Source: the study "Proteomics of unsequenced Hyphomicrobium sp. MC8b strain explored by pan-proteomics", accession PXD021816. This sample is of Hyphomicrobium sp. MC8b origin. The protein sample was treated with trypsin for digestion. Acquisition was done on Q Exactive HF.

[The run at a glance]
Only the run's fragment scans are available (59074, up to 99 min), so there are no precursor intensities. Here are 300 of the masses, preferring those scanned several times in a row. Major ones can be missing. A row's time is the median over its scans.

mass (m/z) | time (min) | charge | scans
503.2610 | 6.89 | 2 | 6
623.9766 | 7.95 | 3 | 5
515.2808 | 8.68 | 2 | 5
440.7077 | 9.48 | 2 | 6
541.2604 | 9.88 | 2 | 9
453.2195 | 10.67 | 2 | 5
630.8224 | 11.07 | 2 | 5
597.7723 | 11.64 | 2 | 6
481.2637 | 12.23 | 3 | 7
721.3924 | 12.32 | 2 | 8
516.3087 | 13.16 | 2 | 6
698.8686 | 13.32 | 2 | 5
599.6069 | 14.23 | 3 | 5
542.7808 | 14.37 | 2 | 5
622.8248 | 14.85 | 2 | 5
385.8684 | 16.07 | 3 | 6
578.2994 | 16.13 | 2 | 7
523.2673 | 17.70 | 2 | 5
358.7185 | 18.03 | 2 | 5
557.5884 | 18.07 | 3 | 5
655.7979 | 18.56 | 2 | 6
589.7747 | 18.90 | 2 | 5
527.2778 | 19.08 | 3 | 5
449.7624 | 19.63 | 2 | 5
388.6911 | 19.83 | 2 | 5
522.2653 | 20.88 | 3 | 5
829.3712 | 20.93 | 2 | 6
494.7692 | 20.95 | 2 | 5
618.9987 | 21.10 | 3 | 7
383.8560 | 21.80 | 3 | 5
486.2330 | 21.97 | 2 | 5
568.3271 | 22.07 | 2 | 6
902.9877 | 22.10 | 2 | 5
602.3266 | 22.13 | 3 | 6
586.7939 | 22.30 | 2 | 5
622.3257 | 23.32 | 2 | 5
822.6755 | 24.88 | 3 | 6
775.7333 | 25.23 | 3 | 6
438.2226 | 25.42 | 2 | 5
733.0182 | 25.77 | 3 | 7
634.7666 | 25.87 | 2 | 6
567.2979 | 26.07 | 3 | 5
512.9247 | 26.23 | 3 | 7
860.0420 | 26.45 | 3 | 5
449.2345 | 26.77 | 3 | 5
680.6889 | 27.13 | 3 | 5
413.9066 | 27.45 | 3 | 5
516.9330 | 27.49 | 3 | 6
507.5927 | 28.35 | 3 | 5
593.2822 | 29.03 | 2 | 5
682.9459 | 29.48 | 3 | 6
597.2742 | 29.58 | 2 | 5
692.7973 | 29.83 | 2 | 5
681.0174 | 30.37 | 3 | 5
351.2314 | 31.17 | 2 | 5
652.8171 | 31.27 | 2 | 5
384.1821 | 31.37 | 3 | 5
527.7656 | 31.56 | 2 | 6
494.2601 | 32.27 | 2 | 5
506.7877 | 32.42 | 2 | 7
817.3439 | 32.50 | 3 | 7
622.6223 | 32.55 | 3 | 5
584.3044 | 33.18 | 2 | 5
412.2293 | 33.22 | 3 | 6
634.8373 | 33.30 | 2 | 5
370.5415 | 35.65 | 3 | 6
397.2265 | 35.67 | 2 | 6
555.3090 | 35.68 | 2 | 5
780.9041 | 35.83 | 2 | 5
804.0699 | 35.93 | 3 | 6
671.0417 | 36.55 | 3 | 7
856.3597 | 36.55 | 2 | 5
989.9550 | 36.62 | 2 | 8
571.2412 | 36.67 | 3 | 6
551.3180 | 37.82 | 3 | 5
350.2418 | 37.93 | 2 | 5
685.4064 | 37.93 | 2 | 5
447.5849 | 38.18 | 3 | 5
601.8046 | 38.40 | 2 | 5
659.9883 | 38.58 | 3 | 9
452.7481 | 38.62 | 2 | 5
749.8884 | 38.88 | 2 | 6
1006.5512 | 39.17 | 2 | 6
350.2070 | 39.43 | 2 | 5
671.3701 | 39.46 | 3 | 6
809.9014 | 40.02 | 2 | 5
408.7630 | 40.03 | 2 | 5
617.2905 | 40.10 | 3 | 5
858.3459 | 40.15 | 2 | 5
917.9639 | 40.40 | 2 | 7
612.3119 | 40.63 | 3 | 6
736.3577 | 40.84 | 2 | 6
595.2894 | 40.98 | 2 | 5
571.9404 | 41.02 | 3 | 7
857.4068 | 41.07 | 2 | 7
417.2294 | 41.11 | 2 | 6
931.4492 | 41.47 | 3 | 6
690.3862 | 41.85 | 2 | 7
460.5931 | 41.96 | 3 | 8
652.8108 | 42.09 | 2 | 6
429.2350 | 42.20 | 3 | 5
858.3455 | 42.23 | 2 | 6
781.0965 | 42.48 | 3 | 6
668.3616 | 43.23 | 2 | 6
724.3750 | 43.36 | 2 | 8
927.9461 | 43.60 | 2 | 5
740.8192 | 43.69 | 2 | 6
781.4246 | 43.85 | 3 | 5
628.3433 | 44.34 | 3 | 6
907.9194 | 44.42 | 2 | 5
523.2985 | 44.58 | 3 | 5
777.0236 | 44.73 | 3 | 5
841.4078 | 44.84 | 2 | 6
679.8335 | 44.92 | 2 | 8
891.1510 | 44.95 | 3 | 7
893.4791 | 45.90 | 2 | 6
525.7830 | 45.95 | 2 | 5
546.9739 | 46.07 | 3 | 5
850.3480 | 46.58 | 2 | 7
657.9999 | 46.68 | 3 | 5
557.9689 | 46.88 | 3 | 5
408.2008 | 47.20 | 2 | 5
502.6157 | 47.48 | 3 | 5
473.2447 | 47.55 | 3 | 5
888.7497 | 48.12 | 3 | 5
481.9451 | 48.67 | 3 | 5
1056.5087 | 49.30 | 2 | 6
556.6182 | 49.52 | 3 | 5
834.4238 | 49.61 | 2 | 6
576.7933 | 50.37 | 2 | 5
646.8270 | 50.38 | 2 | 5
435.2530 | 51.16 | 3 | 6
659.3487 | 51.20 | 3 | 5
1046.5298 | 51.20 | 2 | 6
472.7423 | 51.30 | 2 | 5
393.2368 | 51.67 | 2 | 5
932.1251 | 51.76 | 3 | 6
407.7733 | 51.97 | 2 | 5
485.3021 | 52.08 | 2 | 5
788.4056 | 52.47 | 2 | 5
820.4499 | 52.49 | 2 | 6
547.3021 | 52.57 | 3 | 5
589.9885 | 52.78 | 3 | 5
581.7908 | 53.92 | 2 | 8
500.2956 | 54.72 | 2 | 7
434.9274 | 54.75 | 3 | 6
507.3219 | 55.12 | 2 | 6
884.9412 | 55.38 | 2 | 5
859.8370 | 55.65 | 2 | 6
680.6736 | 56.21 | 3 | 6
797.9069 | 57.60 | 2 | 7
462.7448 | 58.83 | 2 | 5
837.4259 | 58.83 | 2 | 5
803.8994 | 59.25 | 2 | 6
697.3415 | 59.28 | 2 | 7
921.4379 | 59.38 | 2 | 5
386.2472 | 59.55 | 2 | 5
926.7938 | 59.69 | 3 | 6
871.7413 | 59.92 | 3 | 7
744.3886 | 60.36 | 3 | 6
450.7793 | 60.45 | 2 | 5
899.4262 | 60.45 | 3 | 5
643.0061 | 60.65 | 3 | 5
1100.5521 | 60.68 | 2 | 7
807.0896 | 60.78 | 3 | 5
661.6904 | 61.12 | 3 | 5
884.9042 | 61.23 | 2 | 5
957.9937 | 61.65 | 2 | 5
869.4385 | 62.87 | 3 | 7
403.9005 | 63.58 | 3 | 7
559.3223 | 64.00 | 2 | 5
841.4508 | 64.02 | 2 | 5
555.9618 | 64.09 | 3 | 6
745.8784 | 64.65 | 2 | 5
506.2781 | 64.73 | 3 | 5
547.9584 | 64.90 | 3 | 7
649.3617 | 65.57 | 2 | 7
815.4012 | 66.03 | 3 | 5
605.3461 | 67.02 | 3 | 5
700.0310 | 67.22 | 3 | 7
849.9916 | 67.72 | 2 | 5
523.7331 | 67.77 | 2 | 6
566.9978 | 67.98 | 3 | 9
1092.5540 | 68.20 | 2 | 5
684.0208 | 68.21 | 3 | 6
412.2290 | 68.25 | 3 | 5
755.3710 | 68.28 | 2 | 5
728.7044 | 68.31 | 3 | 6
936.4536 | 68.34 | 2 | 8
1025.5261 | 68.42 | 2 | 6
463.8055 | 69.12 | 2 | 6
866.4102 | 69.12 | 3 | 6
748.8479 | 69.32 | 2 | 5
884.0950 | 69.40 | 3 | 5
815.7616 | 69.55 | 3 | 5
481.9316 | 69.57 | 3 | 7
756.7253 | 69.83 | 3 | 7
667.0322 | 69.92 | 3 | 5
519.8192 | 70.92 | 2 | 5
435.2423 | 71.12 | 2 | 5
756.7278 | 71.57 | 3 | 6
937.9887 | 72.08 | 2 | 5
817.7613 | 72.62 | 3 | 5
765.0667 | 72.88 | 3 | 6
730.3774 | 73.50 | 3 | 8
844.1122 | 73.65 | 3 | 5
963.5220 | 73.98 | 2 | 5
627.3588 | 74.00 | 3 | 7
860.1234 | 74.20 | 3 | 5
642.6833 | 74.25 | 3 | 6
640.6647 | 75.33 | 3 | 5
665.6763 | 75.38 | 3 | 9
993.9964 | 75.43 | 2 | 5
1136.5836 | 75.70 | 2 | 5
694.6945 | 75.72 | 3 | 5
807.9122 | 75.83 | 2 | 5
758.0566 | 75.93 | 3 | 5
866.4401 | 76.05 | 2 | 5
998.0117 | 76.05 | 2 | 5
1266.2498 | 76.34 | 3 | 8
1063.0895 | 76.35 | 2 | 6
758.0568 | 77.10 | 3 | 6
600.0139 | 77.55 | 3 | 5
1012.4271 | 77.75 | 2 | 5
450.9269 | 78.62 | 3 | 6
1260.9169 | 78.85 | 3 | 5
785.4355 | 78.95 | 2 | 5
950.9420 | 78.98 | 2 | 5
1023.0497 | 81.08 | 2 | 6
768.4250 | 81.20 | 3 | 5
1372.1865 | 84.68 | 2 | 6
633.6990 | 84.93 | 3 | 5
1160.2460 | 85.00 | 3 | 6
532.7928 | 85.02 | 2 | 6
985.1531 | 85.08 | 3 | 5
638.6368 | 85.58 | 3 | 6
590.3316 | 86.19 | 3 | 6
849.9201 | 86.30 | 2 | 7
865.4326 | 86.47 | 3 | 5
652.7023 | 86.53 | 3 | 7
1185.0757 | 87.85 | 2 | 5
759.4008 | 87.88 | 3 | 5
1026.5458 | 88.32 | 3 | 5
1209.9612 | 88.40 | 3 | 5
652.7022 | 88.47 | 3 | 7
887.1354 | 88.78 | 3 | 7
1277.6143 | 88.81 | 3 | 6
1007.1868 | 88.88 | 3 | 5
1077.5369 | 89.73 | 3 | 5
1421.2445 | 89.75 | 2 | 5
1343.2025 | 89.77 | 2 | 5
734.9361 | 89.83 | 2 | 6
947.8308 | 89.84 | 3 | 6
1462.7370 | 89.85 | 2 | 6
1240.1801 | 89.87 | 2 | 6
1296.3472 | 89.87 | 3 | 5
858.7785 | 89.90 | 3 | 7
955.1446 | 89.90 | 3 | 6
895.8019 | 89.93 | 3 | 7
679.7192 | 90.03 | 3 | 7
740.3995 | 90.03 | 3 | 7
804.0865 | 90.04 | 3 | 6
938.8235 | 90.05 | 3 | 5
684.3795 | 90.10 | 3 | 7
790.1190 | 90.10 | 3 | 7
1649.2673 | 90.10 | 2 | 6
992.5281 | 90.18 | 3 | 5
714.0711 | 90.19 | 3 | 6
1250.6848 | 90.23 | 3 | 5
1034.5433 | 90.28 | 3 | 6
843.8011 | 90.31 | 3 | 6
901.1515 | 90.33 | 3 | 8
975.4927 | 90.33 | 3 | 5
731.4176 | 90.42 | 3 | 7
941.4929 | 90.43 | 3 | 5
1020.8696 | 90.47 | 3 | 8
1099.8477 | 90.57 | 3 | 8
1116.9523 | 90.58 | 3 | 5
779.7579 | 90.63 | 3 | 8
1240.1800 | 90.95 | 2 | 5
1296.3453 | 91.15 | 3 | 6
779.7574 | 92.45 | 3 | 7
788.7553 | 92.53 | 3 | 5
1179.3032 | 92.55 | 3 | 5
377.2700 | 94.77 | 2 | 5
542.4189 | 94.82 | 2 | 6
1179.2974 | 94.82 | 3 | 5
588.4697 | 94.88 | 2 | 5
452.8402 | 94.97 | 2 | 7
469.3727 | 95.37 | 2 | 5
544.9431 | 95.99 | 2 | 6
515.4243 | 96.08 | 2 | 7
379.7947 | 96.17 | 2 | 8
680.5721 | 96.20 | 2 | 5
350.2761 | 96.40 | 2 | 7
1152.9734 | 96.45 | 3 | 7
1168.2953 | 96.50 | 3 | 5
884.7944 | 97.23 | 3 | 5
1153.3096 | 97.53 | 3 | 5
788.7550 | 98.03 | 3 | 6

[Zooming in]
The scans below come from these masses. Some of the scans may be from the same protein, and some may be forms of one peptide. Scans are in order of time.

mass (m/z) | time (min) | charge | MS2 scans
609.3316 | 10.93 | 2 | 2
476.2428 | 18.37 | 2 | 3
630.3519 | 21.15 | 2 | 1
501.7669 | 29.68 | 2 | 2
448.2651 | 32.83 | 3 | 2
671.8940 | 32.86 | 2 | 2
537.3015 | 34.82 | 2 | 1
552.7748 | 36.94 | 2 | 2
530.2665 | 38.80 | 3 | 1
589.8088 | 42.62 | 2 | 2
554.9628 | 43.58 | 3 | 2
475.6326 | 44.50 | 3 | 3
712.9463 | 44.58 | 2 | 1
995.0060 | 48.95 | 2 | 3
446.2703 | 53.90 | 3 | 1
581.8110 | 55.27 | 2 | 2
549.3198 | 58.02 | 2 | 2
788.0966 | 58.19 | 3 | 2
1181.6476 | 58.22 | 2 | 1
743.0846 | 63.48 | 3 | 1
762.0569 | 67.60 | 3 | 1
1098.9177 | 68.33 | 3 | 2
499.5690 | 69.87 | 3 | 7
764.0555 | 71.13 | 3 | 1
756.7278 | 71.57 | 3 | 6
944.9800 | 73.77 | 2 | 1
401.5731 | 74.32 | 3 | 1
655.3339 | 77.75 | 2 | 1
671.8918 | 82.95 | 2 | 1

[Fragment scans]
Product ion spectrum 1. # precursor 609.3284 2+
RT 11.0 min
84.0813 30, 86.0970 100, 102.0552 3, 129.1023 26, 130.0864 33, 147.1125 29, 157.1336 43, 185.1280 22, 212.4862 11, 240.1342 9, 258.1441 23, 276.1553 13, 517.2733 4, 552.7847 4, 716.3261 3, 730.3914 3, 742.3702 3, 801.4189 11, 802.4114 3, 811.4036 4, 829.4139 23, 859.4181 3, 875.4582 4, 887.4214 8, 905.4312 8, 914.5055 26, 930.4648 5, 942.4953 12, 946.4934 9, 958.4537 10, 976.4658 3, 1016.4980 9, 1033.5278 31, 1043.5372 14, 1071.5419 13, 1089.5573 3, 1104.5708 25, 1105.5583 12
Peak assignments: Imm-L/I at 86.10; a2 at 157.13; y1-NH3 at 130.09; y9 at 1033.53; Imm-K-NH3 at 84.08; y1 at 147.11; a9 at 914.51; y1-H2O at 129.10; y10 at 1104.57; y2-H2O at 258.14; b8 at 829.41; b2 at 185.13; y2 at 276.16; b10 at 1071.54; b9 at 942.50; a8 at 801.42; y8 at 946.49; y9-NH3 at 1016.50; b8-H2O at 811.40; y10 2+ at 552.78; y7 at 875.46; Imm-E at 102.06
Candidate: IASANRESIEK
Match probability: 99%
Protein: Polyribonucleotide nucleotidyltransferase (pnp, A0A1I7NTK7, Hyphomicrobium facile)

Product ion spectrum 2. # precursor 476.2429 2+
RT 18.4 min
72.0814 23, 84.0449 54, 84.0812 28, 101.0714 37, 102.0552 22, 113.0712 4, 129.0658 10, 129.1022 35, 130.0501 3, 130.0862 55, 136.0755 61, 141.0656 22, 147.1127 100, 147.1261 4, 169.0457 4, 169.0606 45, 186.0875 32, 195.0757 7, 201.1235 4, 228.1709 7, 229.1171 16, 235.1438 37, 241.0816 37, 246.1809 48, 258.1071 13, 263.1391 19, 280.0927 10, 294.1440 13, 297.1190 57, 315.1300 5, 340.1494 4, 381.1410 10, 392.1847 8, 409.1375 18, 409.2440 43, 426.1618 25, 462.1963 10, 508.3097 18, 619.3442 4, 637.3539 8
Peak assignments: y1 at 147.11; Imm-Y at 136.08; b3-H2O at 297.12; y1-NH3 at 130.09; Imm-E-H2O at 84.04; y2 at 246.18; b2-H2O at 169.06; y3 at 409.24; internal VY-CO at 235.14; Imm-Q at 101.07; y1-H2O at 129.10; internal GQ at 186.09; Imm-K-NH3 at 84.08; b4-H2O at 426.16; Imm-V at 72.08; a1 at 102.06; internal VY at 263.14; y4 at 508.31; internal EV at 229.12; internal QE at 258.11; y5 at 637.35; y2-H2O at 228.17; b3 at 315.13; y5-H2O at 619.34; internal EV-CO at 201.12
Candidate: EGQEVYVK
Match probability: 99%
Protein: Polyribonucleotide nucleotidyltransferase (pnp, A0A1I7NTK7, Hyphomicrobium facile)

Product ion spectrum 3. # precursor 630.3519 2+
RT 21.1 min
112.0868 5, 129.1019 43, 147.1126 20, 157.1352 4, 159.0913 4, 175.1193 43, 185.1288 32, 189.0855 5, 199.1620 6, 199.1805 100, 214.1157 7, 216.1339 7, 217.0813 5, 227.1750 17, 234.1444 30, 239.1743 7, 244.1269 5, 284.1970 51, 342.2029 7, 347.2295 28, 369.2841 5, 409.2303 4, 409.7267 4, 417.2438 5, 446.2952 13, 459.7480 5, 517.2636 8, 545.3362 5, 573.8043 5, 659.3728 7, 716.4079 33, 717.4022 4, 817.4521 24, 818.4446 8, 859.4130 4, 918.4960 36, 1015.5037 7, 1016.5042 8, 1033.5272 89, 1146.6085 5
Peak assignments: a2 at 199.18; y9 at 1033.53; y1 at 175.12; y8 at 918.50; y6 at 716.41; y7 at 817.45; b2 at 227.18; y9 2+ at 517.26; y9-NH3 at 1016.50; y9-H2O at 1015.50; y5 at 659.37; b3 at 342.20; y3 at 417.24; y10 2+ at 573.80; y8 2+ at 459.75; Imm-R-NH3 at 112.09; y4 at 545.34; y10 at 1146.61; internal DT at 217.08; internal DT-CO at 189.09; y7 2+ at 409.23
Candidate: LIDTTGNKIER
Match probability: 99%
Protein: Exopolyphosphatase / guanosine-5'-triphosphate,3'-diphosphate pyrophosphatase (SAMN04488557_2819, A0A1I7NQD6, Hyphomicrobium facile)

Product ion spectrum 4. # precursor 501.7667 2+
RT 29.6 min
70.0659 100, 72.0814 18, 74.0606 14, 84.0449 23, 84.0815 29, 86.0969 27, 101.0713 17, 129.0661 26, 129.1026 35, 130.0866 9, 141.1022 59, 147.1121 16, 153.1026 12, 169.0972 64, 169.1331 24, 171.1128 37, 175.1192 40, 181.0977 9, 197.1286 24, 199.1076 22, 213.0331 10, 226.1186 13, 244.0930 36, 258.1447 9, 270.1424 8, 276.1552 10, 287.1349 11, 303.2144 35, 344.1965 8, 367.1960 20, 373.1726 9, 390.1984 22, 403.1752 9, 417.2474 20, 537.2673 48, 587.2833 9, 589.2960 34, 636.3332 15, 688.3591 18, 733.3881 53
Peak assignments: Imm-P at 70.07; b2 at 169.10; a2 at 141.10; y6 at 733.39; y4 at 537.27; internal PT-CO at 171.11; internal NE at 244.09; y1-H2O at 129.10; Imm-K-NH3 at 84.08; internal PV-CO at 169.13; internal PV at 197.13; Imm-E-H2O at 84.04; internal PT at 199.11; y3 at 390.20; b4 at 367.20; Imm-V at 72.08; y1 at 147.11; y5 at 636.33; Imm-T at 74.06; y2 at 276.16; y1-NH3 at 130.09; y3-NH3 at 373.17; internal PT-H2O at 181.10; y2-H2O at 258.14; internal PVFNE at 587.28; internal PVF at 344.20; b3 at 270.14
Candidate: APTPVFNEK
Match probability: 99%
Protein: Exopolyphosphatase / guanosine-5'-triphosphate,3'-diphosphate pyrophosphatase (SAMN04488557_2819, A0A1I7NQD6, Hyphomicrobium facile)

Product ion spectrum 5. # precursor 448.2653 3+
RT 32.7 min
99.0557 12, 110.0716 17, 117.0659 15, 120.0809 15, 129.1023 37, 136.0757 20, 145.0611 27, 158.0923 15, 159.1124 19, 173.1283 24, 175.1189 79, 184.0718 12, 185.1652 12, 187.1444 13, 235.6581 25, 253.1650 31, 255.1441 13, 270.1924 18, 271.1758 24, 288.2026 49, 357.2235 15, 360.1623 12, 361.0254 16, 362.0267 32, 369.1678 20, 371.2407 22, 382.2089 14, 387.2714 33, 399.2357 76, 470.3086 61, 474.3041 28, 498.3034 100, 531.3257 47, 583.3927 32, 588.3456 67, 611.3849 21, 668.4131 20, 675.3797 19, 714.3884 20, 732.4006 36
Peak assignments: b4 at 498.30; y1 at 175.12; b3 at 399.24; y6 at 588.35; a4 at 470.31; y2 at 288.20; y5 at 531.33; y8 at 732.40; y3 at 387.27; a5 at 583.39; b2-NH3 at 253.17; y4 at 474.30; internal GS at 145.06; y2-NH3 at 271.18; a3 at 371.24; b5 at 611.38; b6 at 668.41; y8-H2O at 714.39; y7 at 675.38; b2 at 270.19; y1-NH3 at 158.09; internal GS-CO at 117.07; b3-NH3 at 382.21
Candidate: IREVIGSGGSVIR
Match probability: 99%
Protein: Polyribonucleotide nucleotidyltransferase (pnp, A0A1I7NTK7, Hyphomicrobium facile)

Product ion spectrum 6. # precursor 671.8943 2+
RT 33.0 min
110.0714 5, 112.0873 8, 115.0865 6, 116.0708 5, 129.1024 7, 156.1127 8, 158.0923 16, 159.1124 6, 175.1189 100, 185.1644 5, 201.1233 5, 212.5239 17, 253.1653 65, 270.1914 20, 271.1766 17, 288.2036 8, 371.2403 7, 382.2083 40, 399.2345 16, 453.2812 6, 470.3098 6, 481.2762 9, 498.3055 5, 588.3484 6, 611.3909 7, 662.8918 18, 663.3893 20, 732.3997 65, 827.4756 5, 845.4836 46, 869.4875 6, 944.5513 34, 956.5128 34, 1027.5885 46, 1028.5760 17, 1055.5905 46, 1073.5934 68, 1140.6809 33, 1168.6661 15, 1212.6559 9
The same neutral mass as scan 5, in a different charge state and at about the same time. Recurring here: that scan's b2, b3, b4, b5, y1, y2, y6 and y8.
Peak assignments: y1 at 175.12; y11 at 1073.59; y8 at 732.40; b2-NH3 at 253.17; y9 at 845.48; b11 at 1055.59; a11 at 1027.59; b3-NH3 at 382.21; b10 at 956.51; y10 at 944.55; a12 at 1140.68; p-NH3 2+ at 663.39; b2 at 270.19; p-H2O 2+ at 662.89; y2-NH3 at 271.18; b3 at 399.23; y1-NH3 at 158.09; b12 at 1168.67; y12-NH3 at 1212.66; b4-NH3 at 481.28; Imm-R-NH3 at 112.09; y2 at 288.20; b5 at 611.39; a3 at 371.24; y6 at 588.35; b9 at 869.49; a4 at 470.31; y9-H2O at 827.48; b4 at 498.31
Candidate: IREVIGSGGSVIR
Match probability: 99%
Protein: Polyribonucleotide nucleotidyltransferase (pnp, A0A1I7NTK7, Hyphomicrobium facile)

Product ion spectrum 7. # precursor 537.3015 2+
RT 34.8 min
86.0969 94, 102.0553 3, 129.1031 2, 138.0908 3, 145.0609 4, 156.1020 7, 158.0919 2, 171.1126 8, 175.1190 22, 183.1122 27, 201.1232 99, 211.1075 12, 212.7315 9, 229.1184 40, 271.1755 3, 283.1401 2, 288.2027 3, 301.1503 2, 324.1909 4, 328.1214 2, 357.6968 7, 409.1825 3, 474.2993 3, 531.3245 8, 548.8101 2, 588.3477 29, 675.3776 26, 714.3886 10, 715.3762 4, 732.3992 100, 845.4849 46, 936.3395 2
Relative to scan 6, the neutral mass is about 269.19 Da lighter. Shared peaks include scan 6's y1, y2, y6, y8 and y9. Shifted by that mass: scan 6's b4 to 229.12 (b2 here), y10 to 675.38 (y7 here).
Peak assignments: y8 at 732.40; a2 at 201.12; Imm-L/I at 86.10; y9 at 845.48; b2 at 229.12; y6 at 588.35; y7 at 675.38; y1 at 175.12; b2-H2O at 211.11; y8-H2O at 714.39; y5 at 531.32; internal IG at 171.11; y8-H2O 2+ at 357.70; b3-H2O at 324.19; internal GS at 145.06; y8-NH3 at 715.38; y2 at 288.20; y2-NH3 at 271.18; y4 at 474.30; a1 at 102.06; internal GGSV at 301.15; y1-NH3 at 158.09
Candidate: EVIGSGGSVIR
Match probability: 99%
Protein: Polyribonucleotide nucleotidyltransferase (pnp, A0A1I7NTK7, Hyphomicrobium facile)

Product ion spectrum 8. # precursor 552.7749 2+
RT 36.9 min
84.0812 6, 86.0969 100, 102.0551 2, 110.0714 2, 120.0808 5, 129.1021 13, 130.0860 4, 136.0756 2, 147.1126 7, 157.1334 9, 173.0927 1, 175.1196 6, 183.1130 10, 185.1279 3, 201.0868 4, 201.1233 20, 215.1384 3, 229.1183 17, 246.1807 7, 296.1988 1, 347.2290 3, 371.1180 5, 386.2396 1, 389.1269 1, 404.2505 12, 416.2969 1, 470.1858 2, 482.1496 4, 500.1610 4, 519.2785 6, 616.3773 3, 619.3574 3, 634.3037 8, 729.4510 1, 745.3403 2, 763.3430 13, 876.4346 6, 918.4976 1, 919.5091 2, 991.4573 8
Peak assignments: Imm-L/I at 86.10; a2 at 201.12; b2 at 229.12; y1-H2O at 129.10; y7 at 763.34; y4 at 404.25; y9 at 991.46; y6 at 634.30; y1 at 147.11; y2 at 246.18; y8 at 876.43; Imm-K-NH3 at 84.08; y5 at 519.28; y1-NH3 at 130.09; y3 at 347.23; Imm-E at 102.06; y7-H2O at 745.34; internal DDGT at 389.13; y4-H2O at 386.24
Candidate: IDIEDDGTVK
Match probability: 99%
Protein: Polyribonucleotide nucleotidyltransferase (pnp, A0A1I7NTK7, Hyphomicrobium facile)

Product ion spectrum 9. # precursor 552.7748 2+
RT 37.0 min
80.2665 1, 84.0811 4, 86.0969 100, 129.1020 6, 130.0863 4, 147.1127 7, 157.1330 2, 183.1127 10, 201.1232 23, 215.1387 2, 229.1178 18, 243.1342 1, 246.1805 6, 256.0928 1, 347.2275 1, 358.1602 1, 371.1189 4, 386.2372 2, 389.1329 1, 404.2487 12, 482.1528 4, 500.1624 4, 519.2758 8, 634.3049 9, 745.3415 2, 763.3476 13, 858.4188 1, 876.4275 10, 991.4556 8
Same precursor as scan 8 and at about the same time. Recurring here: scan 8's y2, y3, y4, y5, y6, y7, y8 and y9.
Peak assignments: Imm-L/I at 86.10; a2 at 201.12; b2 at 229.12; y7 at 763.35; y4 at 404.25; y8 at 876.43; y6 at 634.30; y5 at 519.28; y9 at 991.46; y1 at 147.11; y1-H2O at 129.10; y2 at 246.18; y1-NH3 at 130.09; Imm-K-NH3 at 84.08; y7-H2O at 745.34; internal IE-CO at 215.14; y4-H2O at 386.24; y3 at 347.23; y8-H2O at 858.42; internal IE at 243.13; internal DIE at 358.16
Candidate: IDIEDDGTVK
Match probability: 99%
Protein: Polyribonucleotide nucleotidyltransferase (pnp, A0A1I7NTK7, Hyphomicrobium facile)

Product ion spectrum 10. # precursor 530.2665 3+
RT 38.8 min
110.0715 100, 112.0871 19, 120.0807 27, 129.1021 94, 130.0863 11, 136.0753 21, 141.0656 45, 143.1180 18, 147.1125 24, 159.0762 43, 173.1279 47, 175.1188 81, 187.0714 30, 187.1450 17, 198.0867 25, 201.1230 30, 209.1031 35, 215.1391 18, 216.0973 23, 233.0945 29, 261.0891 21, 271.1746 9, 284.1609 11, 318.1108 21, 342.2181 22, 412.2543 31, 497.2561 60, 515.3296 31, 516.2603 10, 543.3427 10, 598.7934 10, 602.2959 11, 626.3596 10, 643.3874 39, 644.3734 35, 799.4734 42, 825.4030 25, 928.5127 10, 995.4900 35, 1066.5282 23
Peak assignments: Imm-H at 110.07; y1 at 175.12; y4 at 497.26; y10 at 995.49; y8 at 825.40; b2-H2O at 198.09; y11 at 1066.53; b2 at 216.10; Imm-R-NH3 at 112.09; y12 2+ at 602.30
Candidate: NTVAHAGLGGVDHQGR
Match probability: 85%
Next best: anything else (prob. 15%)
Protein: a variant or close relative of Exopolyphosphatase / guanosine-5'-triphosphate,3'-diphosphate pyrophosphatase (SAMN04488557_2819, A0A1I7NQD6, Hyphomicrobium facile)

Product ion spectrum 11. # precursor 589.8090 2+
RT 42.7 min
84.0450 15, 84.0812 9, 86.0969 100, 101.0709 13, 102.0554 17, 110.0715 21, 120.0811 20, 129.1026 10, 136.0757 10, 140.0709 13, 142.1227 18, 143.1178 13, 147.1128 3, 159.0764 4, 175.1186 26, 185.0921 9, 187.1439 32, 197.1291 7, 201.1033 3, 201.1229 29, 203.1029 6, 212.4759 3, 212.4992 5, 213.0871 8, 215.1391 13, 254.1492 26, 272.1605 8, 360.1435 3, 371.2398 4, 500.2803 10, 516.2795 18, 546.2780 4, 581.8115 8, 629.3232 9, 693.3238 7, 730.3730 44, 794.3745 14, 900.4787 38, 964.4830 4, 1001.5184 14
Peak assignments: Imm-L/I at 86.10; y6-CH4SO at 730.37; y8-CH4SO at 900.48; a2 at 187.14; b3-H2O at 254.15; y1 at 175.12; Imm-E at 102.06; Imm-E-H2O at 84.05; y6 at 794.37; b2 at 215.14; y4-CH4SO at 500.28; y5-CH4SO at 629.32; b3 at 272.16; b2-H2O at 197.13; y5 at 693.32; y3-CH4SO at 371.24; y8 at 964.48
Candidate: ITGITEEIM(ox)R
Match probability: 99%
Protein: Polyribonucleotide nucleotidyltransferase (pnp, A0A1I7NTK7, Hyphomicrobium facile)

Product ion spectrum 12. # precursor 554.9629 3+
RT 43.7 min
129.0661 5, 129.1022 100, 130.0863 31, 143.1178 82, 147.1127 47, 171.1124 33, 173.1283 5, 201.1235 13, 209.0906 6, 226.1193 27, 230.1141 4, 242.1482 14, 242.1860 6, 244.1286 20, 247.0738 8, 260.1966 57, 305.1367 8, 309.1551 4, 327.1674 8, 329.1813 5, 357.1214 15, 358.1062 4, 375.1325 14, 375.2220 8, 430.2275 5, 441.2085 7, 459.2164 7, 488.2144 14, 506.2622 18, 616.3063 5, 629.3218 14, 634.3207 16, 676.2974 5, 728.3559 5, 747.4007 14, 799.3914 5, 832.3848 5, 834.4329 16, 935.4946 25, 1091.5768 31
Peak assignments: y1-H2O at 129.10; a2 at 143.12; y2 at 260.20; y1 at 147.11; b2 at 171.11; y10 at 1091.58; y1-NH3 at 130.09; y8 at 935.49; internal DK at 244.13; y4 at 506.26; y7 at 834.43; y5 at 634.32; internal LQ at 242.15; internal QMD at 375.13; b7 at 629.32; internal LQMD at 488.21; y6 at 747.40; internal VT at 201.12; y3 at 375.22; internal MD at 247.07; y2-H2O at 242.19; y5-H2O at 616.31; b4 at 329.18; internal TSLQ at 430.23; internal AG at 129.07; internal VT-CO at 173.13; internal AGT at 230.11; y5-NH3 2+ at 309.16
Candidate: VAGTDKGVTSLQMDIK
Match probability: 99%
Protein: Polyribonucleotide nucleotidyltransferase (pnp, A0A1I7NTK7, Hyphomicrobium facile)

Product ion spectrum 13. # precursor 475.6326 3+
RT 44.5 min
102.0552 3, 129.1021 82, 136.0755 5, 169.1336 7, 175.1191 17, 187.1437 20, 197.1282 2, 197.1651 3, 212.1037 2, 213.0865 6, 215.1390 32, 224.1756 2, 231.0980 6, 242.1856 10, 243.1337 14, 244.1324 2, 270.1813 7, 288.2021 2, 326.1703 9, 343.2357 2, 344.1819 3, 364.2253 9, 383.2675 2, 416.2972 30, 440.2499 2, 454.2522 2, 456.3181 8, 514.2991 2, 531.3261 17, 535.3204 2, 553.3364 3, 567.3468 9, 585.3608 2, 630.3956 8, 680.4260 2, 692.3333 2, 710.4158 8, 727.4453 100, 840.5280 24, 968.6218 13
Peak assignments: y6 at 727.45; a2 at 215.14; y3 at 416.30; y7 at 840.53; y1 at 175.12; y4 at 531.33; b2 at 243.13; y8 at 968.62; internal IK at 242.19; b5-H2O at 567.35; y6 2+ at 364.23; b3-H2O at 326.17; internal TIKI at 456.32; y6-NH3 at 710.42; y5 at 630.40; internal PV-CO at 169.13; internal ET-H2O at 213.09; internal ET at 231.10; b3 at 344.18; internal PVDKI at 553.34; Imm-E at 102.06; internal PVDK at 440.25; internal PV at 197.13; b6-H2O at 680.43; y2 at 288.20; b5 at 585.36; internal TIK at 343.24; y4-NH3 at 514.30
Candidate: IETIKIPVDKIR
Match probability: 99%
Protein: Polyribonucleotide nucleotidyltransferase (pnp, A0A1I7NTK7, Hyphomicrobium facile)

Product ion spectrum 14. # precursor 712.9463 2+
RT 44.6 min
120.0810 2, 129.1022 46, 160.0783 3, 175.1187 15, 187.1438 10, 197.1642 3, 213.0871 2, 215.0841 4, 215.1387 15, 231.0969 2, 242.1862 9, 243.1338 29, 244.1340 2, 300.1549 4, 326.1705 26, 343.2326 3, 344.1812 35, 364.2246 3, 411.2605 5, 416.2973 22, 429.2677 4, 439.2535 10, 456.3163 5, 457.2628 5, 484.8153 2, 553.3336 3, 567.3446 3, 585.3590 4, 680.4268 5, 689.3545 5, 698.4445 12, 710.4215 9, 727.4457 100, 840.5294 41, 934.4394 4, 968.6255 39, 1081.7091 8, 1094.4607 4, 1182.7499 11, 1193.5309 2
The same neutral mass as scan 13, in a different charge state and at about the same time. Shared peaks include scan 13's b3, b5, y1, y3, y6, y6 2+, y7 and y8.
Peak assignments: y6 at 727.45; y7 at 840.53; y8 at 968.63; b3 at 344.18; b2 at 243.13; b3-H2O at 326.17; y3 at 416.30; y1 at 175.12; a2 at 215.14; b6 at 698.44; y10 at 1182.75; b4-H2O at 439.25; y6-NH3 at 710.42; internal IK at 242.19; y9 at 1081.71; internal TIKI at 456.32; b6-H2O at 680.43; b4 at 457.26; b5 at 585.36; a4 at 429.27; internal PVDKI at 553.33; y6 2+ at 364.22; internal TIK at 343.23; b5-H2O at 567.34; internal ET at 231.10; internal ET-H2O at 213.09; y8 2+ at 484.82
Candidate: IETIKIPVDKIR
Match probability: 99%
Protein: Polyribonucleotide nucleotidyltransferase (pnp, A0A1I7NTK7, Hyphomicrobium facile)

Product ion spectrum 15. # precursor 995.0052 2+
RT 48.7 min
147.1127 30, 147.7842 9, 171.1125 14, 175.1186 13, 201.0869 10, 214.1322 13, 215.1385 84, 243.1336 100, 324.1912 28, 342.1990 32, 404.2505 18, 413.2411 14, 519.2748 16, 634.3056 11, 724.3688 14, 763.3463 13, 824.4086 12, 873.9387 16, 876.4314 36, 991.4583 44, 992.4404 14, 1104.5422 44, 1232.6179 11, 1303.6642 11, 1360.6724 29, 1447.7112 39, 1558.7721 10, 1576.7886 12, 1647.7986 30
Relative to scan 8, this peptide measures about 884.46 Da heavier. Recurring here: scan 8's y1, y4, y5, y6, y7, y8 and y9.
Peak assignments: b2 at 243.13; a2 at 215.14; y9 at 991.46; y10 at 1104.54; y14 at 1447.71; y8 at 876.43; b3 at 342.20; y1 at 147.11; y16 at 1647.80; y13 at 1360.67; b3-H2O at 324.19; y4 at 404.25; y5 at 519.27; y17 2+ at 873.94; b4 at 413.24; y14 2+ at 724.37; internal VA at 171.11; y7 at 763.35; y16 2+ at 824.41; y15 at 1576.79; y6 at 634.31; y11 at 1232.62; y12 at 1303.66; y15-H2O at 1558.77; internal AE at 201.09
Candidate: EIVAESGAKIDIEDDGTVK
Match probability: 99%
Protein: Polyribonucleotide nucleotidyltransferase (pnp, A0A1I7NTK7, Hyphomicrobium facile)

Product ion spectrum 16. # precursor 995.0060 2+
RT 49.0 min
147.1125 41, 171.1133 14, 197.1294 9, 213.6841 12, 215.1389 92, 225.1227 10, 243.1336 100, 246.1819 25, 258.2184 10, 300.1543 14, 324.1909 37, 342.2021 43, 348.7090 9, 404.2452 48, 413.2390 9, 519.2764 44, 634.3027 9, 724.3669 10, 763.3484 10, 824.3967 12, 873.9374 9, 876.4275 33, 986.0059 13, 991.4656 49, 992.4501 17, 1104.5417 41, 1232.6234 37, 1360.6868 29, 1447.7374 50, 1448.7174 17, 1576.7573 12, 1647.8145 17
Same precursor as scan 15 and at about the same time. The peaks in common include scan 15's y11, y13, y14, y14 2+, y15, y16, y16 2+ and y17 2+.
Peak assignments: b2 at 243.13; a2 at 215.14; y14 at 1447.74; y9 at 991.47; y4 at 404.25; y5 at 519.28; b3 at 342.20; y10 at 1104.54; y1 at 147.11; b3-H2O at 324.19; y11 at 1232.62; y8 at 876.43; y13 at 1360.69; y2 at 246.18; y16 at 1647.81; internal VA at 171.11; internal VAE at 300.15; p-H2O 2+ at 986.01; y15 at 1576.76; y16 2+ at 824.40; y7 at 763.35; y14 2+ at 724.37; b2-H2O at 225.12; y17 2+ at 873.94; y6 at 634.30; b4 at 413.24
Candidate: EIVAESGAKIDIEDDGTVK
Match probability: 99%
Protein: Polyribonucleotide nucleotidyltransferase (pnp, A0A1I7NTK7, Hyphomicrobium facile)

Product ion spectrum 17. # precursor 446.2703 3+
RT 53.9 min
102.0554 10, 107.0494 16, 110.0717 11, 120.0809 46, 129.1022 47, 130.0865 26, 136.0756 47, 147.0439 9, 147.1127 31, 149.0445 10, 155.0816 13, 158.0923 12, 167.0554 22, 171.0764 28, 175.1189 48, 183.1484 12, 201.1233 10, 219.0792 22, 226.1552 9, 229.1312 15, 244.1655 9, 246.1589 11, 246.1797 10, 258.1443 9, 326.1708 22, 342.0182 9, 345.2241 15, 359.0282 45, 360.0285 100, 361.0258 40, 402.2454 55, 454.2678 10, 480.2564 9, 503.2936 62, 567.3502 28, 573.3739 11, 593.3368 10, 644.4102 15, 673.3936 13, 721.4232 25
Peak assignments: y5 at 503.29; y1 at 175.12; b5 at 567.35; b7 at 721.42; internal PLD at 326.17; y3 at 345.22; y2-NH3 at 229.13; y7 at 673.39; y1-NH3 at 158.09; y2 at 246.16; b4 at 454.27; internal ASV at 258.14; b2 at 226.16
Candidate: KPLDIPGIASVAR
Match probability: 99%
Protein: a variant or close relative of Exopolyphosphatase / guanosine-5'-triphosphate,3'-diphosphate pyrophosphatase (SAMN04488557_2819, A0A1I7NQD6, Hyphomicrobium facile)

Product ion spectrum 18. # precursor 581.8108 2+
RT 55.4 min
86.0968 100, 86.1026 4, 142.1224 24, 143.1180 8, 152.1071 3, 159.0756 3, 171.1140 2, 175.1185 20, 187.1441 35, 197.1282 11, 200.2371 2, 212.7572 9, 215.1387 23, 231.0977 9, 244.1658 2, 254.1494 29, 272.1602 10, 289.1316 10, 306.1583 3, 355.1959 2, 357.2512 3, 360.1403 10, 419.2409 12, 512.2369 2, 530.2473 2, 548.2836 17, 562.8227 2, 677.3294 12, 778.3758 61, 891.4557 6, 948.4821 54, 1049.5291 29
Relative to scan 11, the neutral mass is about 16.00 Da lighter. Recurring here: scan 11's b2, b3 and y1. Moved by the same mass: that scan's y5 to 677.33, y6 to 778.38, y8 to 948.48.
Peak assignments: Imm-L/I at 86.10; y6 at 778.38; y8 at 948.48; a2 at 187.14; y9 at 1049.53; b3-H2O at 254.15; b2 at 215.14; y1 at 175.12; y4 at 548.28; y5 at 677.33; y3 at 419.24; b2-H2O at 197.13; internal TEE at 360.14; b3 at 272.16; y2-NH3 at 289.13; internal TE at 231.10; internal GI-CO at 143.12; y7 at 891.46; y2 at 306.16; internal TG at 159.08; a3 at 244.17; internal GI at 171.11
Candidate: ITGITEEIMR
Match probability: 99%
Protein: Polyribonucleotide nucleotidyltransferase (pnp, A0A1I7NTK7, Hyphomicrobium facile)

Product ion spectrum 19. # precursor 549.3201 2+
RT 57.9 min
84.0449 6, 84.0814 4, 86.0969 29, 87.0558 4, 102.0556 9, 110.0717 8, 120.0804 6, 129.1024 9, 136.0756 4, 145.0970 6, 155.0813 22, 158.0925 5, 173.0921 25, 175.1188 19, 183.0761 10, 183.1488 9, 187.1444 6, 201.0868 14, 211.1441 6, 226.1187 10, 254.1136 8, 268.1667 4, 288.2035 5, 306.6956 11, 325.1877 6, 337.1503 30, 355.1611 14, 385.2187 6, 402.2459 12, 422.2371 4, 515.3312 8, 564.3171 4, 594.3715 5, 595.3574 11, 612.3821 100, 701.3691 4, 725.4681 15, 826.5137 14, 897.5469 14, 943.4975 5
Peak assignments: y6 at 612.38; Imm-L/I at 86.10; a2 at 173.09; y1 at 175.12; y7 at 725.47; b4-H2O at 355.16; y9 at 897.55; b2 at 201.09; y8 at 826.51; y4 at 402.25; y6 2+ at 306.70; y6-NH3 at 595.36; b2-H2O at 183.08; internal LP-CO at 183.15; a1 at 102.06; y5 at 515.33; b3-H2O at 254.11; internal LP at 211.14; Imm-E-H2O at 84.04; internal PLGG at 325.19; y4-NH3 at 385.22; y2 at 288.20; y1-NH3 at 158.09; internal PLG at 268.17
Candidate: EAATLPLGGLR
Match probability: 99%
Protein: Exopolyphosphatase / guanosine-5'-triphosphate,3'-diphosphate pyrophosphatase (SAMN04488557_2819, A0A1I7NQD6, Hyphomicrobium facile)

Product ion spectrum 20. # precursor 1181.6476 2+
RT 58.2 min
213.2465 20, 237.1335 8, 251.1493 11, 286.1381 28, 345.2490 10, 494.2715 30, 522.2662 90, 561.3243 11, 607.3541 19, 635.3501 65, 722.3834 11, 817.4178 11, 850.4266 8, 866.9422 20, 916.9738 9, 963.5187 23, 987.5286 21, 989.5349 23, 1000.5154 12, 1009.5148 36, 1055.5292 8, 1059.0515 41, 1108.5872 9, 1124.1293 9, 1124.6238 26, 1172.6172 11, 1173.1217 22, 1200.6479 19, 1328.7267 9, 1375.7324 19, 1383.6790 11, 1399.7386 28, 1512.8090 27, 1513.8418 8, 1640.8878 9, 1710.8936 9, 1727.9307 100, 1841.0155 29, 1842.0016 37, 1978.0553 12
Peak assignments: y16 at 1727.93; b5 at 522.27; b6 at 635.35; b20 2+ at 1059.05; b19 2+ at 1009.51; a5 at 494.27; y17 at 1841.02; b3 at 286.14; y13 at 1399.74; y14 at 1512.81; b9 at 963.52; y18 2+ at 989.53; p-NH3 2+ at 1173.12; b16 2+ at 866.94; a6 at 607.35; y18 at 1978.06; b19-H2O 2+ at 1000.52; internal HI at 251.15; b7 at 722.38; p-H2O 2+ at 1172.62; y3 at 345.25; y21 2+ at 1124.13; y15 at 1640.89; y16-NH3 at 1710.89; b21 2+ at 1108.59; internal VH at 237.13; b8 at 850.43
Candidate: DGLVHISQLSQGRPE(me)TVGEVVK
Match probability: 45%
Next best: DGLVHISQLSQGR(me)PETVGEVVK (prob. 35%); DGLVHISQLSQGRPETVGE(me)VVK (prob. 5%); anything else (prob. 15%)
Protein: Polyribonucleotide nucleotidyltransferase (pnp, A0A1I7NTK7, Hyphomicrobium facile)

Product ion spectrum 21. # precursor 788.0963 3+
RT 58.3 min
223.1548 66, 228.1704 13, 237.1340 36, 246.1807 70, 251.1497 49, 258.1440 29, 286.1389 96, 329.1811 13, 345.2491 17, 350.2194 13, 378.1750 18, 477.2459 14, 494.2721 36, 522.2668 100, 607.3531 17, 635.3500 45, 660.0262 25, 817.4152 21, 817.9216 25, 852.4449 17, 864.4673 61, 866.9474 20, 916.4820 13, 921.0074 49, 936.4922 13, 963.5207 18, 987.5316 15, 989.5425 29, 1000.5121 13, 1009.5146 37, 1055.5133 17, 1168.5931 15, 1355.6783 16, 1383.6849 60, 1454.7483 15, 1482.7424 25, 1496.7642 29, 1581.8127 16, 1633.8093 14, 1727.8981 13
Peak assignments: b5 at 522.27; b3 at 286.14; y2 at 246.18; internal HI-CO at 223.15; y16 2+ at 864.47; y17 2+ at 921.01; internal HI at 251.15; b6 at 635.35; b19 2+ at 1009.51; a5 at 494.27; internal VH at 237.13; y18 2+ at 989.54; a3 at 258.14; b16 2+ at 866.95; b9 at 963.52; y3 at 345.25; a6 at 607.35; b19-H2O 2+ at 1000.51; b18-NH3 2+ at 936.49; y2-H2O at 228.17; internal ISQ at 329.18; b17 2+ at 916.48; internal LVH at 350.22
Candidate: DGLVHISQLSQGRPE(me)TVGEVVK
Match probability: 20%
Next best: DGLVHISQLSQGR(me)PETVGEVVK (prob. 15%); anything else (prob. 65%)
Protein: Polyribonucleotide nucleotidyltransferase (pnp, A0A1I7NTK7, Hyphomicrobium facile), if the peptide is right

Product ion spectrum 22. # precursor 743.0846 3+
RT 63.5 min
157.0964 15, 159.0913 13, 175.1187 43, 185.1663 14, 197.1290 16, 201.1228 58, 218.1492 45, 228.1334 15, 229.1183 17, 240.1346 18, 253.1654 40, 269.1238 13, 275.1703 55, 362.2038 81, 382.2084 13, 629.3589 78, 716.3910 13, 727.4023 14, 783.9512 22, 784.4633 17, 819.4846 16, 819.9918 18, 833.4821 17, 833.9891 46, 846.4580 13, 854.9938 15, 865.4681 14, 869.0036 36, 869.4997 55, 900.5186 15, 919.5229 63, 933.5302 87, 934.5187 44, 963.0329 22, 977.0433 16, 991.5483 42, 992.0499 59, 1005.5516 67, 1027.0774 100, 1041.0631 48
Peak assignments: b18 2+ at 933.53; y4 at 362.20; b20 2+ at 1005.55; y2-NH3 at 201.12; b17 2+ 13C at 869.50; y3 at 275.17; b21 2+ at 1041.06; y2 at 218.15; b2-NH3 at 253.17; b17 2+ at 869.00; b15 2+ at 783.95; internal EV at 229.12; b16 2+ at 833.48; b19 2+ at 977.04; y18 2+ at 865.47; b14 2+ at 727.40; b3-NH3 at 382.21
Candidate: IREVIGSGGSVIREIVAESGAK
Match probability: 90%
Protein: Polyribonucleotide nucleotidyltransferase (pnp, A0A1I7NTK7, Hyphomicrobium facile)

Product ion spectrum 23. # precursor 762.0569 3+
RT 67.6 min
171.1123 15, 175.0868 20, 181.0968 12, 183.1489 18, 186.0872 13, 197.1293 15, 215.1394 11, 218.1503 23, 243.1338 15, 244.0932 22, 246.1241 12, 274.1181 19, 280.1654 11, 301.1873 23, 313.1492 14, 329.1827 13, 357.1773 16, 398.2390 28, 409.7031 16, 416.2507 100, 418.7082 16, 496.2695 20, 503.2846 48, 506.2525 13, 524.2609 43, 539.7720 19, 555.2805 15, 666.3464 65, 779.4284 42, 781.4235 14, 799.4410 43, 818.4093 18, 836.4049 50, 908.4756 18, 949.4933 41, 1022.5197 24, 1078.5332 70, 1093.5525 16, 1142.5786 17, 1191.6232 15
Peak assignments: y4 at 416.25; b9 at 1078.53; y6 at 666.35; b7 at 836.40; y5 at 503.28; b4 at 524.26; y7 at 779.43; b8 at 949.49; y4-H2O at 398.24; y9 at 1022.52; y3-H2O at 301.19; y2 at 218.15; internal NE at 244.09; a4 at 496.27; a1 at 175.09; b9 2+ at 539.77; b2 at 274.12; b7-H2O at 818.41; y8 at 908.48; p 2+ at 1142.58; b7-H2O 2+ at 409.70; y10 at 1093.55; b7 2+ at 418.71; internal NEI at 357.18; internal PSQIE at 555.28; internal IE at 243.13; b10 at 1191.62; internal PSQ at 313.15; internal AN at 186.09; b4-H2O at 506.25; internal SQI at 329.18; a2 at 246.12; internal IE-CO at 215.14
Candidate: W(ox)AIHPSQIELANEIYSPTAK
Match probability: 70%
Next best: anything else (prob. 30%)

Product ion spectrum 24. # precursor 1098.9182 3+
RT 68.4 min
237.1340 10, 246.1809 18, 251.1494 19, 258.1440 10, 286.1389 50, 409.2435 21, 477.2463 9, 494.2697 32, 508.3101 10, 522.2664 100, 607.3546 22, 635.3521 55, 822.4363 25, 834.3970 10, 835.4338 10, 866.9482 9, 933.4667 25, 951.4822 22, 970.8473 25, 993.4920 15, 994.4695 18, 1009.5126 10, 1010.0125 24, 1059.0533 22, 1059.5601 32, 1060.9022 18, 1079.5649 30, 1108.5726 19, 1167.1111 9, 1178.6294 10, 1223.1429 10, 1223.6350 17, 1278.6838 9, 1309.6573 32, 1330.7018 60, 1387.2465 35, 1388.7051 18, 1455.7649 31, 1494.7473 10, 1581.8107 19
Peak assignments: b5 at 522.27; y24 2+ at 1330.70; b6 at 635.35; b3 at 286.14; y25 2+ at 1387.25; b20 2+ 13C at 1059.56; a5 at 494.27; y26 2+ at 1455.76; y9 at 1079.56; y7 at 822.44; y8-H2O at 933.47; a6 at 607.35; y8 at 951.48; b20 2+ at 1059.05; y3 at 409.24; internal HI at 251.15; b21 2+ at 1108.57; y2 at 246.18; y22 2+ 13C at 1223.64; internal VH at 237.13; y22 2+ at 1223.14; y4 at 508.31; b11 at 1178.63; a3 at 258.14; b19 2+ at 1009.51; y23-NH3 2+ at 1278.68; b16 2+ at 866.95
Candidate: DGLVHISQLSQGRPE(me)TVGEVVKEGQEVYVK
Match probability: 40%
Next best: DGLVHISQLSQGR(me)PETVGEVVKEGQEVYVK (prob. 35%); anything else (prob. 25%)
Protein: Polyribonucleotide nucleotidyltransferase (pnp, A0A1I7NTK7, Hyphomicrobium facile), if the peptide is right

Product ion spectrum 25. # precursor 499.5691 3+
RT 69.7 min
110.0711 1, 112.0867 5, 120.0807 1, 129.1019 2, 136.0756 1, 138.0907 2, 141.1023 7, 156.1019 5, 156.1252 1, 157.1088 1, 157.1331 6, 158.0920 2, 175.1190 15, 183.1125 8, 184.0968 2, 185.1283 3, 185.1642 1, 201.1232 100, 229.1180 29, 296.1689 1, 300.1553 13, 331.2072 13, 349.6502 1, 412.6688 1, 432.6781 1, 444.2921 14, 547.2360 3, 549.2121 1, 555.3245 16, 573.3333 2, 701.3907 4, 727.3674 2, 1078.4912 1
Peak assignments: no ion series assigned
Candidate: no reliable match

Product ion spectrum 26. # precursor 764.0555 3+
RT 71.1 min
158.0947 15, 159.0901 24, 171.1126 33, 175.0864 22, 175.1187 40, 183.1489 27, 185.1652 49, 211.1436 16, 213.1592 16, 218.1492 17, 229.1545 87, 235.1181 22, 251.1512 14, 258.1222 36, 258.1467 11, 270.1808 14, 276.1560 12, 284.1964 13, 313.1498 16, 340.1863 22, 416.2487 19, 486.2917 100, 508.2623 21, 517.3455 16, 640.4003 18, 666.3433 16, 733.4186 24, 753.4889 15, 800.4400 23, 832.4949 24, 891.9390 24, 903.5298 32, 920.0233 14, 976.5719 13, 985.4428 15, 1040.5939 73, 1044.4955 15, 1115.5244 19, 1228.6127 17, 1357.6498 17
Peak assignments: b2 at 258.12; y16 2+ at 891.94; Imm-W at 159.09; b4 at 508.26; y10 at 1115.52; y4 at 416.25; y2 at 218.15; y12 at 1357.65; y11 at 1228.61; y6 at 666.34; internal PSQ at 313.15; y9 at 1044.50
Candidate: WAIHPSQIELANEIYSPTAK and a sodium ion in place of a proton (+21.982 Da), position not fixed by the fragments
Match probability: 40%
Next best: anything else (prob. 60%)

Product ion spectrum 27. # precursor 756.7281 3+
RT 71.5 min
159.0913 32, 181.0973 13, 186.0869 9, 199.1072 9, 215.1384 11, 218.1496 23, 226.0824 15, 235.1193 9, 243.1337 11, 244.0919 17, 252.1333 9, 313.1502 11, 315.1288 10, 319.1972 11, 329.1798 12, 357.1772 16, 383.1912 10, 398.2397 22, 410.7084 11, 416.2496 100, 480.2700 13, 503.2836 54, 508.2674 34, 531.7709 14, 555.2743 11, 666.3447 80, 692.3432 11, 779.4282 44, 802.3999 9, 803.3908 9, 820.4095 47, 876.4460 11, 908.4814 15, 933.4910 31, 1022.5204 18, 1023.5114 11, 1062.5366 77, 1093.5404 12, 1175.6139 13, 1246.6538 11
Peak assignments: y4 at 416.25; y6 at 666.34; b9 at 1062.54; y5 at 503.28; b7 at 820.41; y7 at 779.43; b4 at 508.27; Imm-W at 159.09; b8 at 933.49; y2 at 218.15; y4-H2O at 398.24; y9 at 1022.52; internal NE at 244.09; internal NEI at 357.18; internal NE-H2O at 226.08; b9 2+ at 531.77; internal PT-H2O at 181.10; b10 at 1175.61; a4 at 480.27; internal SQI at 329.18; y10 at 1093.54; internal IE at 243.13; internal PSQIE at 555.27; internal IE-CO at 215.14; y3 at 319.20; b6 at 692.34; b7 2+ at 410.71; b11 at 1246.65; internal PSQ at 313.15; internal ANE at 315.13; internal PT at 199.11; b7-NH3 at 803.39; b7-H2O at 802.40; internal AN at 186.09; internal HP at 235.12
Candidate: WAIHPSQIELANEIYSPTAK
Match probability: 99%

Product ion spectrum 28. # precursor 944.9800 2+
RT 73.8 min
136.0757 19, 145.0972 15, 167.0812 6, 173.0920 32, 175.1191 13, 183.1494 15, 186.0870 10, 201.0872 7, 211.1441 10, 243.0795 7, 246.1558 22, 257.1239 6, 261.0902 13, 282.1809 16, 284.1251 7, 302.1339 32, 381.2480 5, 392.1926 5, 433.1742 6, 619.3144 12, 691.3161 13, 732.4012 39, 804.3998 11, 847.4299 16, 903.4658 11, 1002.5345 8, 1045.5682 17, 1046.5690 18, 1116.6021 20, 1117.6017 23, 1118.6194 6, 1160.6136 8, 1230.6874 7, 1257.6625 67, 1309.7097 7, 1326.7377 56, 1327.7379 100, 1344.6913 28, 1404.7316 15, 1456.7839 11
Peak assignments: y13 13C at 1327.74; y13 at 1326.74; y7 at 732.40; b3 at 302.13; b2 at 173.09; y11 13C at 1117.60; y11 at 1116.60; y8 at 847.43; a2 at 145.10; y1 at 175.12; y6 at 619.31; b3-H2O at 284.13; y13-NH3 at 1309.71; b4 at 433.17
Candidate: TAEMEPIGVIDIGSNSVR via the M+1 peak
Match probability: 99%
Protein: a variant or close relative of Exopolyphosphatase / guanosine-5'-triphosphate,3'-diphosphate pyrophosphatase (SAMN04488557_2819, A0A1I7NQD6, Hyphomicrobium facile)

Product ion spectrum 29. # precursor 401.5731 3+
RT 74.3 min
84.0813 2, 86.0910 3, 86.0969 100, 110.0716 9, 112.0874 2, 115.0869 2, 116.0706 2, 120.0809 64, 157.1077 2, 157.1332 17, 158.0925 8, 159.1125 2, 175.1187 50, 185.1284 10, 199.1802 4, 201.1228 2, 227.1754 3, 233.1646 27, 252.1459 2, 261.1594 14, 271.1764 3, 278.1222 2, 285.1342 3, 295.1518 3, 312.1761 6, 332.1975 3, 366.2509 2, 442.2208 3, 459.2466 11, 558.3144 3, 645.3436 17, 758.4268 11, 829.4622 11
Peak assignments: Imm-L/I at 86.10; Imm-F at 120.08; y1 at 175.12; a2 at 233.16; y5 at 645.34; internal LA-CO at 157.13; b2 at 261.16; y3 at 459.25; y6 at 758.43; y7 at 829.46; internal LA at 185.13; Imm-H at 110.07; y1-NH3 at 158.09; y2 at 312.18; y2-NH3 at 295.15; y4 at 558.31; y3-NH3 at 442.22; internal FLA at 332.20; internal FH at 285.13; internal LS at 201.12; Imm-R-NH3 at 112.09; y1-H2O at 157.11
Candidate: IFLALSVFHR
Match probability: 99%
Protein: Exopolyphosphatase / guanosine-5'-triphosphate,3'-diphosphate pyrophosphatase (SAMN04488557_2819, A0A1I7NQD6, Hyphomicrobium facile)

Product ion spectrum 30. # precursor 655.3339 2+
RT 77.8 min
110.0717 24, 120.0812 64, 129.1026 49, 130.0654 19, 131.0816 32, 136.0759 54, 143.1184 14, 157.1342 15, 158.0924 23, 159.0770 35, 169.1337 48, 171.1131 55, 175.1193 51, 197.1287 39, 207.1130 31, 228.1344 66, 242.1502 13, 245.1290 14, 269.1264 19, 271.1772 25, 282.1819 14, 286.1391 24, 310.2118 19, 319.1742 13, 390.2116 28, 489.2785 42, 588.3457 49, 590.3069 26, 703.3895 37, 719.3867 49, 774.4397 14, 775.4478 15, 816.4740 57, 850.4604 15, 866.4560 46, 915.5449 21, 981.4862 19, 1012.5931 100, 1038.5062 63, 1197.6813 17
Peak assignments: Imm-F at 120.08; y10 at 1038.51; y1 at 175.12; y6 at 588.35; y7 at 719.39; y8 at 866.46; y5 at 489.28; b2 at 159.08; a2 at 131.08; y4 at 390.21; internal LGD at 286.14; y1-NH3 at 158.09; y9 at 981.49; internal ALG at 242.15; y3 at 319.17
Candidate: SALGDFMVVASGR
Match probability: 99%
Protein: Ribosomal silencing factor RsfS (rsfS, A0A1I7MTU4, Hyphomicrobium facile)

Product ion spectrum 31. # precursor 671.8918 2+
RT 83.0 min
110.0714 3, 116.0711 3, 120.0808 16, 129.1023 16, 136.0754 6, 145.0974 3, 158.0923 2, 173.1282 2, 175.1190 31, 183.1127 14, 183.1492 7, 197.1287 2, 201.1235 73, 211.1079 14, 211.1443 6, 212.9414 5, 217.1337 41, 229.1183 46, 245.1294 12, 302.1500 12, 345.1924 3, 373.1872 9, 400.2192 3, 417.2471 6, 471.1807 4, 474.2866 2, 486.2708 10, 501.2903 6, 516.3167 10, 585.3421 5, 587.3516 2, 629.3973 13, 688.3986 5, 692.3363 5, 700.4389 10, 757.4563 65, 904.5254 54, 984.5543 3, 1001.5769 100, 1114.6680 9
Peak assignments: y9 at 1001.58; a2 at 201.12; y7 at 757.46; y8 at 904.53; b2 at 229.12; internal PF-CO at 217.13; y1 at 175.12; Imm-F at 120.08; b2-H2O at 211.11; y5 at 629.40; internal PFG at 302.15; internal PF at 245.13; y4 at 516.32; internal PFGAL at 486.27; y6 at 700.44; y10 at 1114.67; internal PFGA at 373.19; internal LP-CO at 183.15; y3 at 417.25; y9 2+ at 501.29; internal LP at 211.14; internal PFGALV at 585.34; y3-NH3 at 400.22; y9-NH3 at 984.55; y1-NH3 at 158.09
Candidate: EVLPFGALVLER
Match probability: 99%
Protein: Exopolyphosphatase / guanosine-5'-triphosphate,3'-diphosphate pyrophosphatase (SAMN04488557_2819, A0A1I7NQD6, Hyphomicrobium facile)

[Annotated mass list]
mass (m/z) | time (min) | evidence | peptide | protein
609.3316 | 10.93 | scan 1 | IASANRESIEK | pnp
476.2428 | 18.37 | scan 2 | EGQEVYVK | pnp
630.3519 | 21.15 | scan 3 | LIDTTGNKIER | Exopolyphosphatase / guanosine-5'-triphosphate,3'-diphosphate pyrophosphatase (A0A1I7NQD6)
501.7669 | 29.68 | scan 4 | APTPVFNEK | Exopolyphosphatase / guanosine-5'-triphosphate,3'-diphosphate pyrophosphatase (A0A1I7NQD6)
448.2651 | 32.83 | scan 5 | IREVIGSGGSVIR | pnp
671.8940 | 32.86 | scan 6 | IREVIGSGGSVIR | pnp
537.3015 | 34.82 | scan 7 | EVIGSGGSVIR | pnp
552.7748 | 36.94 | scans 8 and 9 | IDIEDDGTVK | pnp
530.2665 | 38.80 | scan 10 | NTVAHAGLGGVDHQGR | a variant or close relative of Exopolyphosphatase / guanosine-5'-triphosphate,3'-diphosphate pyrophosphatase (A0A1I7NQD6)
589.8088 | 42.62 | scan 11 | ITGITEEIM(ox)R | pnp
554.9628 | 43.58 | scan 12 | VAGTDKGVTSLQMDIK | pnp
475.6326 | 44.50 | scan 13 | IETIKIPVDKIR | pnp
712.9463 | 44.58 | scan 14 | IETIKIPVDKIR | pnp
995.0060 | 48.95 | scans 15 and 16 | EIVAESGAKIDIEDDGTVK | pnp
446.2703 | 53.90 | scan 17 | KPLDIPGIASVAR | a variant or close relative of Exopolyphosphatase / guanosine-5'-triphosphate,3'-diphosphate pyrophosphatase (A0A1I7NQD6)
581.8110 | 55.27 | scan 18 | ITGITEEIMR | pnp
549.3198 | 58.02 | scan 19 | EAATLPLGGLR | Exopolyphosphatase / guanosine-5'-triphosphate,3'-diphosphate pyrophosphatase (A0A1I7NQD6)
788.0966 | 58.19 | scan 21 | DGLVHISQLSQGRPE(me)TVGEVVK (only a guess) | pnp, if the peptide is right
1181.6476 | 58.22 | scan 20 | DGLVHISQLSQGRPE(me)TVGEVVK (site uncertain) | pnp
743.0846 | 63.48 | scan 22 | IREVIGSGGSVIREIVAESGAK | pnp
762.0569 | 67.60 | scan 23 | W(ox)AIHPSQIELANEIYSPTAK (uncertain) | -
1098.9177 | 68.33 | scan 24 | DGLVHISQLSQGRPE(me)TVGEVVKEGQEVYVK (only a guess) | pnp, if the peptide is right
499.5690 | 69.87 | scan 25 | unknown | -
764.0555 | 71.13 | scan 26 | WAIHPSQIELANEIYSPTAK and a sodium ion in place of a proton (+21.982 Da), position not fixed by the fragments (only a guess) | -
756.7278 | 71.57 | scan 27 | WAIHPSQIELANEIYSPTAK | -
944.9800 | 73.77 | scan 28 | TAEMEPIGVIDIGSNSVR via the M+1 peak | a variant or close relative of Exopolyphosphatase / guanosine-5'-triphosphate,3'-diphosphate pyrophosphatase (A0A1I7NQD6)
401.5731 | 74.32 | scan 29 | IFLALSVFHR | Exopolyphosphatase / guanosine-5'-triphosphate,3'-diphosphate pyrophosphatase (A0A1I7NQD6)
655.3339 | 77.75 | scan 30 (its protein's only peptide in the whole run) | SALGDFMVVASGR | rsfS (rests on one peptide)
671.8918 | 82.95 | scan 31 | EVLPFGALVLER | Exopolyphosphatase / guanosine-5'-triphosphate,3'-diphosphate pyrophosphatase (A0A1I7NQD6)

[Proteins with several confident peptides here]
- Scans 1, 2, 5, 6, 7, 8, 9, 11, 12, 13, 14, 15, 16, 18, 20 and 22: 11 peptides of Polyribonucleotide nucleotidyltransferase (pnp, A0A1I7NTK7, Hyphomicrobium facile). These scans cover residues 495-520, 555-607 and 646-675 of its 735 residues. Scans 21 and 24 may belong here too.
- Scans 3, 4, 10, 17, 19, 28, 29 and 31: 8 peptides of Exopolyphosphatase / guanosine-5'-triphosphate,3'-diphosphate pyrophosphatase (SAMN04488557_2819, A0A1I7NQD6, Hyphomicrobium facile) or of its close relatives.